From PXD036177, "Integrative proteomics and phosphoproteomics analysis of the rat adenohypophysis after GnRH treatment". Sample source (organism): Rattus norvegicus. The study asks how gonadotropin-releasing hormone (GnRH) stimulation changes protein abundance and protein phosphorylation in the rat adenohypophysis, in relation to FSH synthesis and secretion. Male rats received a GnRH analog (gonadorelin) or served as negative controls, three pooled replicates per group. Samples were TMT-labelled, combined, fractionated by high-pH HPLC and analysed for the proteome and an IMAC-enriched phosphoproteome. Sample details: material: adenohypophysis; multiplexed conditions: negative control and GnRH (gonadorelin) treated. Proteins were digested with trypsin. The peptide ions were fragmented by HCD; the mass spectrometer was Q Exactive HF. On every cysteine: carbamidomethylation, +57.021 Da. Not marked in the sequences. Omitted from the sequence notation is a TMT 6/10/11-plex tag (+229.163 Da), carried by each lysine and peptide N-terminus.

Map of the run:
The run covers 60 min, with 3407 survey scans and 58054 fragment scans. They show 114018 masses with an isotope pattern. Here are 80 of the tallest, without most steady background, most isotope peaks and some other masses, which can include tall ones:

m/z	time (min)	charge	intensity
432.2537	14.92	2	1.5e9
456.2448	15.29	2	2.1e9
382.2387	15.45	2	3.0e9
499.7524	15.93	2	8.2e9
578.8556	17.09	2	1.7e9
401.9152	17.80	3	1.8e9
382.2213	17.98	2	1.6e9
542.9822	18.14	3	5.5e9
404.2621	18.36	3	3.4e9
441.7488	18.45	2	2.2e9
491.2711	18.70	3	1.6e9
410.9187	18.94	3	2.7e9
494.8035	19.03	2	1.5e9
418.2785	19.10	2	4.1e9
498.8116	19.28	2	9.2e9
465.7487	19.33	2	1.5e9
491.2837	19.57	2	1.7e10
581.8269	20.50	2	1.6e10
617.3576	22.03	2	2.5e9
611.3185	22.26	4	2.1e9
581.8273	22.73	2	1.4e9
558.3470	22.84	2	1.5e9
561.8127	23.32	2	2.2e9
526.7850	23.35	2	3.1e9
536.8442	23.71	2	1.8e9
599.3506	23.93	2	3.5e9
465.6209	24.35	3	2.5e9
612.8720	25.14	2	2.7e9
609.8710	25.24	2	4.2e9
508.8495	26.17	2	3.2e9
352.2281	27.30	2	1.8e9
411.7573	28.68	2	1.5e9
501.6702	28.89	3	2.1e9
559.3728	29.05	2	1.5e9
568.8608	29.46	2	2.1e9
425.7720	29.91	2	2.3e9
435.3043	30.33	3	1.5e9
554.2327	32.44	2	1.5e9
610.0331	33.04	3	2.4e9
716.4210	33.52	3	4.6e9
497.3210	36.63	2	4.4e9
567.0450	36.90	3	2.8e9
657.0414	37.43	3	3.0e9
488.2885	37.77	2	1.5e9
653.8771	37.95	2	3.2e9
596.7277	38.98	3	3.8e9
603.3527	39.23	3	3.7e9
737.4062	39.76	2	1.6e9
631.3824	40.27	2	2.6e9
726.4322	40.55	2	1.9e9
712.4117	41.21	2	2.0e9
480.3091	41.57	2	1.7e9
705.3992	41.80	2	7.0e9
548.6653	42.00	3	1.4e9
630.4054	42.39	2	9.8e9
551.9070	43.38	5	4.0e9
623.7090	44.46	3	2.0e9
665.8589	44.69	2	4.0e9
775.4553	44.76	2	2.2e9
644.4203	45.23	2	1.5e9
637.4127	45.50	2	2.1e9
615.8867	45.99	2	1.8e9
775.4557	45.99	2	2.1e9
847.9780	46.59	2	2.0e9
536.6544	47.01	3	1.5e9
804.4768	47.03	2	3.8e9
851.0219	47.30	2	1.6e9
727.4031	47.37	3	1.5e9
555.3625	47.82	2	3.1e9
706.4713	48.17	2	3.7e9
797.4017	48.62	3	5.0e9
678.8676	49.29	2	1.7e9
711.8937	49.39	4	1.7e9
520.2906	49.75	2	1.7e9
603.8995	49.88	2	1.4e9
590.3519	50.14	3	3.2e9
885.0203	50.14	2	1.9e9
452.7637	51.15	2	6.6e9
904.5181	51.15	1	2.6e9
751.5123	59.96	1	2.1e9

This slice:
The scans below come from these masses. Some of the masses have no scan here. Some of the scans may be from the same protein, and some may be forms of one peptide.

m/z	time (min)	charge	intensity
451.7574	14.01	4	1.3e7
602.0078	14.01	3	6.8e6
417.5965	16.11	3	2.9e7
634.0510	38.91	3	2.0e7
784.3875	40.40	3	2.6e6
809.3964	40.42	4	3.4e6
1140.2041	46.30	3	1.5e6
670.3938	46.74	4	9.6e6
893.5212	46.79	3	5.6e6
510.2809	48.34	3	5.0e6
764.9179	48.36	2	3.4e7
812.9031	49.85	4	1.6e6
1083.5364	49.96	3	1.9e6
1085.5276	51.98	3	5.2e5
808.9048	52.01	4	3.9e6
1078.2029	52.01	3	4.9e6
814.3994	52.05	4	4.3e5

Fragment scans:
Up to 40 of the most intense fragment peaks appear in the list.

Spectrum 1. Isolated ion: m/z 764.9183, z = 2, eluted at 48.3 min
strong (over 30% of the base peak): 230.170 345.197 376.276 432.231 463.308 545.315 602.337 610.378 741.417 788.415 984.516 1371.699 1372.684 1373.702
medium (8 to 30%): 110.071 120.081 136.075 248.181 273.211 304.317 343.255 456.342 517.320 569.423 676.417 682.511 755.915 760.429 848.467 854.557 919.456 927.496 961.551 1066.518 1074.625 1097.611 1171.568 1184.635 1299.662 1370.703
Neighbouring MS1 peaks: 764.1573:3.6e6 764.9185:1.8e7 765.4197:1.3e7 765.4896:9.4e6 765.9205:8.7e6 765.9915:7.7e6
Marked peaks:
- 376.276: y1 +K
- 463.308: y2 +S
- 610.378: y3 +F
- 741.417: y4 +M
- 927.496: y5 +W
- 984.516: y6 +G
- 1097.611: y7 +I
- 1184.635: y8 +S
- 345.197: b1 +D
- 432.231: b2 +S
- 545.315: b3 +I
- 602.337: b4 +G
- 788.415: b5 +W
- 919.456: b6 +M
- 1066.518: b7 +F
- 517.320: a3
- 755.915: p-H2O^2+
- 120.081: Imm-F
- 230.170: tag ion
Sequences that fit:
1. DSIGWMFSK, probability 99%
Source protein: SPARC/osteonectin, cwcv and kazal like domains proteoglycan 2 (Spock2, A0ABK0M3A9)

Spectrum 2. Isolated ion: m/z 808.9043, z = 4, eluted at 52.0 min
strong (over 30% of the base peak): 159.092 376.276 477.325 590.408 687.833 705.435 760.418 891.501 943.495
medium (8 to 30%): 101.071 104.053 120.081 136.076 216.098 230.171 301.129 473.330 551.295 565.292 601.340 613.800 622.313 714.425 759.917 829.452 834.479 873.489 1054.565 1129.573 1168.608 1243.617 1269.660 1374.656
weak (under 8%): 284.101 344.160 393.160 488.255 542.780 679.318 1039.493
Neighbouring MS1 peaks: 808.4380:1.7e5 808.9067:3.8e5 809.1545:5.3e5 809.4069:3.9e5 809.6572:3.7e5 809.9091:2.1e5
Marked peaks:
- 376.276: y1 +K
- 477.325: y2 +T
- 590.408: y3 +L
- 705.435: y4 +D
- 834.479: y5 +E
- 891.501: y6 +G
- 1054.565: y7 +Y
- 1168.608: y8 +N
- 1269.660: y9 +T
- 488.255: b2 +EE
- 601.340: b3 +I
- 714.425: b4 +L
- 829.452: b5 +D
- 943.495: b6 +N
- 1129.573: b7 +W
- 1243.617: b8 +N
- 1374.656: b9 +M
- 873.489: y6-H2O
- 216.098: int. SQ
- 301.129: int. NW
- 344.160: int. GSQA
- 393.160: int. NMF
- 101.071: Imm-Q
- 104.053: Imm-M
- 120.081: Imm-F
- 136.076: Imm-Y
- 159.092: Imm-W
- 230.171: tag ion
Sequences that fit:
1. EEILDNWNMFVGSQATNYGEDLTK, probability 99%
Source protein: Reticulocalbin-1 (Rcn1, D3ZUB0)

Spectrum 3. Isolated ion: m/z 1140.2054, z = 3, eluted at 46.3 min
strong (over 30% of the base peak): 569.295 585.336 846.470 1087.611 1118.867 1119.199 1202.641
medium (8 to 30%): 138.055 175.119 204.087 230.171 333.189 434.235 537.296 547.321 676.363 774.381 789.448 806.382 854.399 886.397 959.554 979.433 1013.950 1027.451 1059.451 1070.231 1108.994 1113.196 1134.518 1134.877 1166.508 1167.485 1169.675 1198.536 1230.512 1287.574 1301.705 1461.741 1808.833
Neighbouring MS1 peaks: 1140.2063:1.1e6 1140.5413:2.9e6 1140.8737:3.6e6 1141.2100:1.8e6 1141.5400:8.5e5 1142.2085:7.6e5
Marked peaks:
- 175.119: y1 +R
- 333.189: y3 +GT
- 434.235: y4 +T
- 547.321: y5 +L
- 676.363: y6 +E
- 789.448: y7 +L
- 846.470: y8 +G
- 959.554: y9 +L
- 1087.611: y10 +Q
- 1202.641: y11 +D
- 1301.705: y12 +V
- 1461.741: y13 +C
- 569.295: b5^2+
- 806.382: b10^2+
- 886.397: b11^2+ +C
- 979.433: b12^2+ +W
- 1059.451: b13^2+ +C
- 1108.994: b14^2+ +V
- 1166.508: b15^2+ +D
- 1118.867: p-CH4SO^3+
- 1134.518: p-NH3^3+
- 230.171: tag ion
- 1119.199: p-CH4SO^3+ iso1
Sequences that fit:
1. KM[Oxidation]QCDQSSGDCWCVDQLGLELTGTR, probability 99%
Source protein: SPARC/osteonectin, cwcv and kazal like domains proteoglycan 2 (Spock2, A0ABK0M3A9)

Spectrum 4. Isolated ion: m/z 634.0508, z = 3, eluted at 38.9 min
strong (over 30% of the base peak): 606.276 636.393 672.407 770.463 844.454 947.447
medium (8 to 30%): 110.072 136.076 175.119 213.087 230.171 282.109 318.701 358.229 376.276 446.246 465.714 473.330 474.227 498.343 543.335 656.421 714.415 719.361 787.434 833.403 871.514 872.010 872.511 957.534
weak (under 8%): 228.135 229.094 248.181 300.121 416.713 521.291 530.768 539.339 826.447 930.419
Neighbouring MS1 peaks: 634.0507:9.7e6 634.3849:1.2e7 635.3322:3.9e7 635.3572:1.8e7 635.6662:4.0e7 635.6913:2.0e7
Marked peaks:
- 376.276: y1 +K
- 473.330: y2 +P
- 358.229: b1 +Q
- 521.291: b2 +Y
- 714.415: b7^2+
- 136.076: Imm-Y
- 230.171: tag ion
Sequences that fit:
1. QYLYCLKPK, probability 90%
Source protein: Trafficking protein particle complex subunit 13 (Trappc13, Q5M887)

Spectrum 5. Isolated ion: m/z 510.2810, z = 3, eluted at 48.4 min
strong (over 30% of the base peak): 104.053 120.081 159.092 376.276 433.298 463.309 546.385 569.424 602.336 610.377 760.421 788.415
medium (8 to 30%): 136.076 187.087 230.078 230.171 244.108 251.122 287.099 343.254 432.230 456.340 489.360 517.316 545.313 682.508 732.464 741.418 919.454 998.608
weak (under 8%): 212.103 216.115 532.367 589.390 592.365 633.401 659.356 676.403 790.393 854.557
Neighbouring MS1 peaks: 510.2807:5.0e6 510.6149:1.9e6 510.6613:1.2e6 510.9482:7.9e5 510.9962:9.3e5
The same neutral mass as scan 1, in a different charge state and at about the same time. Recurring here: that scan's b3, b4, b5, b6, y1, y2, y3 and y4.
Marked peaks:
- 376.276: y1 +K
- 463.309: y2 +S
- 610.377: y3 +F
- 741.418: y4 +M
- 432.230: b2 +DS
- 545.313: b3 +I
- 602.336: b4 +G
- 788.415: b5 +W
- 919.454: b6 +M
- 592.365: y3-H2O
- 517.316: a3
- 760.421: a5
- 216.115: int. GW-CO
- 244.108: int. GW
- 104.053: Imm-M
- 120.081: Imm-F
- 159.092: Imm-W
- 230.171: tag ion
Sequences that fit:
1. DSIGWMFSK, probability 99%
Source protein: SPARC/osteonectin, cwcv and kazal like domains proteoglycan 2 (Spock2, A0ABK0M3A9)

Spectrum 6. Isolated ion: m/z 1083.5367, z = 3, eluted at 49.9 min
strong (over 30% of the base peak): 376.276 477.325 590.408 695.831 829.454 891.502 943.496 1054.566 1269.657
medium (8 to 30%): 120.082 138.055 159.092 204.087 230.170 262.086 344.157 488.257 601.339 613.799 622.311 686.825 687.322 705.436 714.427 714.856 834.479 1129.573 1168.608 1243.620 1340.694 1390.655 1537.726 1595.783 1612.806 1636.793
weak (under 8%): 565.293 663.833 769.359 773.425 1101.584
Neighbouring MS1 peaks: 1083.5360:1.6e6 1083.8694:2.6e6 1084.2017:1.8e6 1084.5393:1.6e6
Compared with scan 2, this peptide measures about 16.00 Da heavier. Recurring here: that scan's y2, y3, y4, y5, y6, y7, y8 and y9. Shifted by that mass: scan 2's b9 to 1390.655.
Marked peaks:
- 376.276: y1 +K
- 477.325: y2 +T
- 590.408: y3 +L
- 705.436: y4 +D
- 834.479: y5 +E
- 891.502: y6 +G
- 1054.566: y7 +Y
- 1168.608: y8 +N
- 1269.657: y9 +T
- 1340.694: y10 +A
- 1612.806: y13 +GSQ
- 488.257: b2 +EE
- 601.339: b3 +I
- 714.427: b4 +L
- 829.454: b5 +D
- 943.496: b6 +N
- 1129.573: b7 +W
- 1243.620: b8 +N
- 1390.655: b9 +M[Oxidation]
- 1537.726: b10 +F
- 1636.793: b11 +V
- 1595.783: y13-NH3
- 1101.584: a7
- 262.086: int. NM[Oxidation]
- 344.157: int. GSQA
- 120.082: Imm-F
- 159.092: Imm-W
- 230.170: tag ion
Sequences that fit:
1. EEILDNWNM[Oxidation]FVGSQATNYGEDLTK, probability 99%
Source protein: Reticulocalbin-1 (Rcn1, D3ZUB0)

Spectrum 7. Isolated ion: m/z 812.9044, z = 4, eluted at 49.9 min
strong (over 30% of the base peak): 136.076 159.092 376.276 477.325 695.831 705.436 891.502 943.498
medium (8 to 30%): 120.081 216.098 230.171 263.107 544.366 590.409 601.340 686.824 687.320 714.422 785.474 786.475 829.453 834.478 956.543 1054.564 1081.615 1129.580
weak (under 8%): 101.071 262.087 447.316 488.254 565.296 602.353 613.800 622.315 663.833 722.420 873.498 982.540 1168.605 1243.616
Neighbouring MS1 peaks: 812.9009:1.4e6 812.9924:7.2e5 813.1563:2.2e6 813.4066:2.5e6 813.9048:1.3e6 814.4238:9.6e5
Same neutral mass as scan 6, in a different charge state and at about the same time. Shared peaks include that scan's y1, y2, y3, y4, y5, y6, y7 and y8.
Marked peaks:
- 376.276: y1 +K
- 477.325: y2 +T
- 590.409: y3 +L
- 705.436: y4 +D
- 834.478: y5 +E
- 891.502: y6 +G
- 1054.564: y7 +Y
- 1168.605: y8 +N
- 488.254: b2 +EE
- 601.340: b3 +I
- 714.422: b4 +L
- 829.453: b5 +D
- 943.498: b6 +N
- 1129.580: b7 +W
- 1243.616: b8 +N
- 216.098: int. SQ
- 262.087: int. NM[Oxidation]
- 101.071: Imm-Q
- 120.081: Imm-F
- 136.076: Imm-Y
- 159.092: Imm-W
- 230.171: tag ion
Sequences that fit:
1. EEILDNWNM[Oxidation]FVGSQATNYGEDLTK, probability 99%
Source protein: Reticulocalbin-1 (Rcn1, D3ZUB0)

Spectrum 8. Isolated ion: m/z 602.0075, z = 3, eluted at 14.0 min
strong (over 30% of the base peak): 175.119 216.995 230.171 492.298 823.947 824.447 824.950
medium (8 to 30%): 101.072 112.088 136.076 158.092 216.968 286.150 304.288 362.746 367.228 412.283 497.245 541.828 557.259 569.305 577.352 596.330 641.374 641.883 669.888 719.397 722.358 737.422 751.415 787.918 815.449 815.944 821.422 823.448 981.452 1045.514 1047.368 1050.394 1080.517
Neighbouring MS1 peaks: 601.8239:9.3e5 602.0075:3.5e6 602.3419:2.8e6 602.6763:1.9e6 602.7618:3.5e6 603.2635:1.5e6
Marked peaks:
- 175.119: y1 +R
- 722.358: y6
- 821.422: y7 +V
- 981.452: y8 +C
- 1080.517: y9 +V
- 719.397: y10^2+ +K
- 367.228: b1 +H
- 362.746: b2^2+ +K
- 412.283: b3^2+ +V
- 492.298: b4^2+ +C
- 541.828: b5^2+ +V
- 577.352: b6^2+ +A
- 641.374: b7^2+ +Q
- 669.888: b8^2+ +G
- 751.415: b9^2+ +Y
- 815.449: b10^2+ +Q
- 158.092: y1-NH3
- 286.150: y2-NH3
- 596.330: p-NH3^3+
- 101.072: Imm-Q
- 112.088: Imm-R-NH3
- 136.076: Imm-Y
- 230.171: tag ion
- 815.944: b10^2+ iso1
Sequences that fit:
1. HKVCVAQGYQR, probability 99%
Source protein: SPARC/osteonectin, cwcv and kazal like domains proteoglycan 2 (Spock2, A0ABK0M3A9)

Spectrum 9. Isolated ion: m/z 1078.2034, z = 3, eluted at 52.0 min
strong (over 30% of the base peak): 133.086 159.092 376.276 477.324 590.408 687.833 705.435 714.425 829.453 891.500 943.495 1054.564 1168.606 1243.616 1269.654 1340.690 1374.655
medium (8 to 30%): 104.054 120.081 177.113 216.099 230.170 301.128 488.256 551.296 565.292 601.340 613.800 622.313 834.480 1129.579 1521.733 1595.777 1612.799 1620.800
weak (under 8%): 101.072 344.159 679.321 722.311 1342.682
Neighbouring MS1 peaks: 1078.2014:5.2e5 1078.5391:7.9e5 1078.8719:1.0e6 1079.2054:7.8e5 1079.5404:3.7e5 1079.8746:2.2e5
Same neutral mass as scan 2, in a different charge state and at about the same time. Shared peaks include scan 2's y2, y3, y4, y5, y6, y7, y8 and y9.
Marked peaks:
- 376.276: y1 +K
- 477.324: y2 +T
- 590.408: y3 +L
- 705.435: y4 +D
- 834.480: y5 +E
- 891.500: y6 +G
- 1054.564: y7 +Y
- 1168.606: y8 +N
- 1269.654: y9 +T
- 1340.690: y10 +A
- 1612.799: y13 +GSQ
- 488.256: b2 +EE
- 601.340: b3 +I
- 714.425: b4 +L
- 829.453: b5 +D
- 943.495: b6 +N
- 1129.579: b7 +W
- 1243.616: b8 +N
- 1374.655: b9 +M
- 1521.733: b10 +F
- 1620.800: b11 +V
- 1595.777: y13-NH3
- 216.099: int. SQ
- 301.128: int. NW
- 344.159: int. GSQA
- 101.072: Imm-Q
- 104.054: Imm-M
- 120.081: Imm-F
- 159.092: Imm-W
- 230.170: tag ion
Sequences that fit:
1. EEILDNWNMFVGSQATNYGEDLTK, probability 99%
Source protein: Reticulocalbin-1 (Rcn1, D3ZUB0)

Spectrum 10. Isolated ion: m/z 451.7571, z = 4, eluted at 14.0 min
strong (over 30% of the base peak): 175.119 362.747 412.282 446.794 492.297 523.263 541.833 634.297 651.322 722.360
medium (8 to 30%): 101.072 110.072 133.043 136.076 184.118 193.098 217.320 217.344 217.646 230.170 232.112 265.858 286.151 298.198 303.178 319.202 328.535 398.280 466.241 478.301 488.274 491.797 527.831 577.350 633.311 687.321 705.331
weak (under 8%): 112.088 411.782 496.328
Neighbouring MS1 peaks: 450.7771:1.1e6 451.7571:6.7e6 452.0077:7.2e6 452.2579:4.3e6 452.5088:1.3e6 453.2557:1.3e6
The same neutral mass as scan 8, at another charge and at about the same time. Shared peaks include that scan's b2^2+, b3^2+, b4^2+, b5^2+, b6^2+, y1 and y6.
Marked peaks:
- 175.119: y1 +R
- 303.178: y2 +Q
- 466.241: y3 +Y
- 523.263: y4 +G
- 651.322: y5 +Q
- 722.360: y6 +A
- 184.118: b1^2+ +H
- 362.747: b2^2+ +K
- 412.282: b3^2+ +V
- 492.297: b4^2+ +C
- 328.535: b4^3+
- 541.833: b5^2+ +V
- 577.350: b6^2+ +A
- 286.151: y2-NH3
- 634.297: y5-NH3
- 705.331: y6-NH3
- 101.072: Imm-Q
- 110.072: Imm-H
- 112.088: Imm-R-NH3
- 133.043: Imm-C(cam)
- 136.076: Imm-Y
- 230.170: tag ion
Sequences that fit:
1. HKVCVAQGYQR, probability 99%
Source protein: SPARC/osteonectin, cwcv and kazal like domains proteoglycan 2 (Spock2, A0ABK0M3A9)

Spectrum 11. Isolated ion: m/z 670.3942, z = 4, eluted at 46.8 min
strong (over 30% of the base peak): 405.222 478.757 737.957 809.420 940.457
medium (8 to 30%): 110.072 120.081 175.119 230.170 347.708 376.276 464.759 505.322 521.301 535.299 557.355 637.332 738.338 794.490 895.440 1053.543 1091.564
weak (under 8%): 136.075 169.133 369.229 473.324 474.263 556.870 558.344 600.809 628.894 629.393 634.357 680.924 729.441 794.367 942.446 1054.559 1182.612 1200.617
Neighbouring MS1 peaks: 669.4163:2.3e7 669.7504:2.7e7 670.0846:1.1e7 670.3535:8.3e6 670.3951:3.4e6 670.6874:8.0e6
Marked peaks:
- 376.276: y1 +K
- 505.322: y2 +E
- 634.357: y3 +E
- 895.440: y5 +TC
- 1091.564: y7 +PV
- 556.870: b6^2+
- 680.924: b8^2+ +FT
- 737.957: b9^2+ +N
- 794.490: b10^2+ +I
- 729.441: b9-NH3^2+
- 120.081: Imm-F
- 230.170: tag ion
Sequences that fit:
1. LTKPTLFTNIPVTCEEK, probability 99%
Source protein: Trafficking protein particle complex subunit 13 (Trappc13, Q5M887)

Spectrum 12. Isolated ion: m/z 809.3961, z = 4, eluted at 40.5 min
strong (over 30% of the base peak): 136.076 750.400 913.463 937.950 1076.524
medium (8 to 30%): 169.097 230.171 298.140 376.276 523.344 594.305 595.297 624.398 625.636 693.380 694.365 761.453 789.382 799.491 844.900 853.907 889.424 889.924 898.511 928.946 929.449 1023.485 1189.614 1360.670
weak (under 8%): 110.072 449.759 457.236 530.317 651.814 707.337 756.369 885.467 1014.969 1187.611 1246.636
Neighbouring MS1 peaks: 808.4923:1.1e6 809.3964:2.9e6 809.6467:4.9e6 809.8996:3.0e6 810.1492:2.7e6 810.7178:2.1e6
Marked peaks:
- 376.276: y1 +K
- 523.344: y2 +F
- 624.398: y3 +T
- 761.453: y4 +H
- 898.511: y5 +H
- 449.759: y5^2+
- 1187.611: y8 +SSD
- 594.305: y8^2+
- 651.814: y9^2+ +D
- 789.382: y11^2+ +FQ
- 853.907: y12^2+ +E
- 889.424: y13^2+ +A
- 937.950: y14^2+ +P
- 625.636: y14^3+
- 1023.485: y16^2+ +GN
- 530.317: b3 +QAT
- 693.380: b4 +Y
- 750.400: b5 +G
- 913.463: b6 +Y
- 1076.524: b7 +Y
- 1189.614: b8 +L
- 1246.636: b9 +G
- 1360.670: b10 +N
- 707.337: y10-NH3^2+
- 844.900: y12-H2O^2+
- 928.946: y14-H2O^2+
- 929.449: y14-NH3^2+
- 1014.969: y16-NH3^2+
- 885.467: a6
- 169.097: int. PA
- 298.140: int. PAE
- 110.072: Imm-H
- 136.076: Imm-Y
- 230.171: tag ion
- 889.924: y13^2+ iso1
Sequences that fit:
1. QATYGYYLGNPAEFQDSSDHHTFK, probability 99%
Source protein: Reticulocalbin-1 (Rcn1, D3ZUB0)

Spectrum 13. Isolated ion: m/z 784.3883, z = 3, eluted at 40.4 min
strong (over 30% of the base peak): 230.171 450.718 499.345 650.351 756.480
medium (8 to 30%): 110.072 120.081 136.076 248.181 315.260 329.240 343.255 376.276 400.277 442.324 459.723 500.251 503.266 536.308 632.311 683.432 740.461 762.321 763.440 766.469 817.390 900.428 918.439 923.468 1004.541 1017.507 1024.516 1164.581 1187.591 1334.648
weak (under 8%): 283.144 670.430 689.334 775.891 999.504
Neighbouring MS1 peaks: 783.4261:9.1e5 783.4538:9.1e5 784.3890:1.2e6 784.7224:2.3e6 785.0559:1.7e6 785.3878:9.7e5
Marked peaks:
- 376.276: y1 +K
- 536.308: y2 +C
- 650.351: y3 +N
- 763.440: y4 +I
- 923.468: y5 +C
- 1024.516: y6 +T
- 1334.648: y8 +FY
- 503.266: b3 +SAD
- 632.311: b4 +E
- 689.334: b5 +G
- 817.390: b6 +Q
- 918.439: b7 +T
- 1017.507: b8 +V
- 1164.581: b9 +F
- 900.428: b7-H2O
- 999.504: b8-H2O
- 120.081: Imm-F
- 136.076: Imm-Y
- 230.171: tag ion
Sequences that fit:
1. SADEGQTVFYTCINCK, probability 99%
Source protein: DNA-directed RNA polymerase I subunit RPA12 (Polr1h, Q6MFY5)

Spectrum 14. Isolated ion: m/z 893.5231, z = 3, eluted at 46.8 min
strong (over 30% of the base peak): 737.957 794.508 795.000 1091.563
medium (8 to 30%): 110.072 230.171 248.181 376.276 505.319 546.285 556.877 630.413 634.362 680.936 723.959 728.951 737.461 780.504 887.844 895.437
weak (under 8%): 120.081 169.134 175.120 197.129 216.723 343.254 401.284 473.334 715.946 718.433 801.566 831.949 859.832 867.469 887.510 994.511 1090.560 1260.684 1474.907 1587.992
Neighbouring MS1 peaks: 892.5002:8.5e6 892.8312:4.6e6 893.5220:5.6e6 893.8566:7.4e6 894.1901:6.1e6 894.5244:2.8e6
The same neutral mass as scan 11, in a different charge state and at about the same time. The peaks in common include scan 11's b6^2+, b8^2+, b9^2+, y1, y2, y3, y5 and y7.
Marked peaks:
- 376.276: y1 +K
- 505.319: y2 +E
- 634.362: y3 +E
- 895.437: y5 +TC
- 994.511: y6 +V
- 1091.563: y7 +P
- 546.285: y7^2+
- 343.254: b1 +L
- 801.566: b3 +TK
- 401.284: b3^2+
- 556.877: b6^2+ +PTL
- 630.413: b7^2+ +F
- 680.936: b8^2+ +T
- 1474.907: b9 +N
- 737.957: b9^2+
- 1587.992: b10 +I
- 728.951: b9-H2O^2+
- 887.510: p-H2O^3+
- 887.844: p-NH3^3+
- 169.134: int. PV-CO
- 197.129: int. PV
- 120.081: Imm-F
- 230.171: tag ion
Sequences that fit:
1. LTKPTLFTNIPVTCEEK, probability 99%
Source protein: Trafficking protein particle complex subunit 13 (Trappc13, Q5M887)

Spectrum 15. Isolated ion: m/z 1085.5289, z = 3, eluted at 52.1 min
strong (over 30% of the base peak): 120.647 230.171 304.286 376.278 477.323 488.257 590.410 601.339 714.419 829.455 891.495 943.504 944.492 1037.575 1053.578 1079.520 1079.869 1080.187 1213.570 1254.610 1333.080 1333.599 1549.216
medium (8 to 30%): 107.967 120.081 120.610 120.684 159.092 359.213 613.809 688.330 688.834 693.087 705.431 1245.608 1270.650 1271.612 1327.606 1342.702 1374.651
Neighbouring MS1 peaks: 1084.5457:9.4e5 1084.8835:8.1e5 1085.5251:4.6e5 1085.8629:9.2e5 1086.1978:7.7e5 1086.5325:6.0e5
Marked peaks:
- 376.278: y1 +K
- 477.323: y2 +T
- 590.410: y3 +L
- 705.431: y4 +D
- 1213.570: y19^2+
- 1327.606: y21^2+ +LD
- 359.213: b1 +E
- 488.257: b2 +E
- 601.339: b3 +I
- 714.419: b4 +L
- 829.455: b5 +D
- 943.504: b6 +N
- 1374.651: b9 +WNM
- 1079.520: p-H2O^3+
- 1079.869: p-NH3^3+
- 120.081: Imm-F
- 159.092: Imm-W
- 230.171: tag ion
Sequences that fit:
1. EEILDNWNMFVGSQATNYGEDLTK plus a sodium ion in place of a proton (+21.982 Da), site not determined, probability 40%
Source protein: Reticulocalbin-1 (Rcn1, D3ZUB0), if the peptide is right

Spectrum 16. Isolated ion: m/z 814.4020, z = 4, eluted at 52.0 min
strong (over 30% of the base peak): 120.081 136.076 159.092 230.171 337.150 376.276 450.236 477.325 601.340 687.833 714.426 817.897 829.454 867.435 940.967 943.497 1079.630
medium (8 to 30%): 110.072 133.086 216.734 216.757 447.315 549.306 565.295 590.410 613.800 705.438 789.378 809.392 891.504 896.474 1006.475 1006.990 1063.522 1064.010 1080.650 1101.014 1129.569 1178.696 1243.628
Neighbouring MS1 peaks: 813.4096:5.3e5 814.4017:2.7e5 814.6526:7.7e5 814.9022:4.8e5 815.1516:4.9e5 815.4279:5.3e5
Against scan 9, this peptide measures about 21.99 Da heavier. The peaks in common include that scan's b5, b6, b7, b8, y1, y2, y3 and y4.
Marked peaks:
- 376.276: y1 +K
- 477.325: y2 +T
- 590.410: y3 +L
- 705.438: y4 +D
- 789.378: y12^2+
- 817.897: y13^2+ +G
- 867.435: y14^2+ +V
- 940.967: y15^2+ +F
- 1006.475: y16^2+ +M
- 1063.522: y17^2+ +N
- 601.340: b3 +EEI
- 714.426: b4 +L
- 829.454: b5 +D
- 943.497: b6 +N
- 1129.569: b7 +W
- 1243.628: b8 +N
- 809.392: y13-NH3^2+
- 120.081: Imm-F
- 136.076: Imm-Y
- 159.092: Imm-W
- 230.171: tag ion
Sequences that fit:
1. EEILDNWNMFVGSQATNYGEDLTK and a sodium ion in place of a proton (+21.982 Da), position not fixed by the fragments, probability 90%
Source protein: Reticulocalbin-1 (Rcn1, D3ZUB0)

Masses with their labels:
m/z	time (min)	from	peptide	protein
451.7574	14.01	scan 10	HKVCVAQGYQR	Spock2
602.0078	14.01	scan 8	HKVCVAQGYQR	Spock2
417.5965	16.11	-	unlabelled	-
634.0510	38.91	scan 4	QYLYCLKPK	Trappc13
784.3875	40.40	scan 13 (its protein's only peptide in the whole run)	SADEGQTVFYTCINCK	Polr1h (rests on one peptide)
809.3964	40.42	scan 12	QATYGYYLGNPAEFQDSSDHHTFK	Rcn1
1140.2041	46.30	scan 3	KM[Oxidation]QCDQSSGDCWCVDQLGLELTGTR	Spock2
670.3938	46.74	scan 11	LTKPTLFTNIPVTCEEK	Trappc13
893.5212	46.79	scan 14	LTKPTLFTNIPVTCEEK	Trappc13
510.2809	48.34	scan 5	DSIGWMFSK	Spock2
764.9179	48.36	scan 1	DSIGWMFSK	Spock2
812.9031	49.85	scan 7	EEILDNWNM[Oxidation]FVGSQATNYGEDLTK	Rcn1
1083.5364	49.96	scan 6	EEILDNWNM[Oxidation]FVGSQATNYGEDLTK	Rcn1
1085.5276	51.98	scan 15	EEILDNWNMFVGSQATNYGEDLTK + a sodium ion in place of a proton (+21.982 Da) (site open) (only a guess)	Rcn1, if the peptide is right
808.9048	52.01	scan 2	EEILDNWNMFVGSQATNYGEDLTK	Rcn1
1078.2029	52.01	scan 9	EEILDNWNMFVGSQATNYGEDLTK	Rcn1
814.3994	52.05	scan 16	EEILDNWNMFVGSQATNYGEDLTK + a sodium ion in place of a proton (+21.982 Da) (site open)	Rcn1

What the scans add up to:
- Scans 1, 3, 5, 8 and 10: 3 peptides of SPARC/osteonectin, cwcv and kazal like domains proteoglycan 2 (Spock2, A0ABK0M3A9). These scans cover residues 98-108, 247-255 and 344-368 of its 464 residues.
- Scans 2, 6, 7, 9, 12 and 16: 2 peptides of Reticulocalbin-1 (Rcn1, D3ZUB0). These scans cover residues 136-159 and 297-320 of its 325 residues. Scan 15 may belong here too.
- Scans 4, 11 and 14: 2 peptides of Trafficking protein particle complex subunit 13 (Trappc13, Q5M887). These scans cover residues 19-35 and 250-258 of its 418 residues.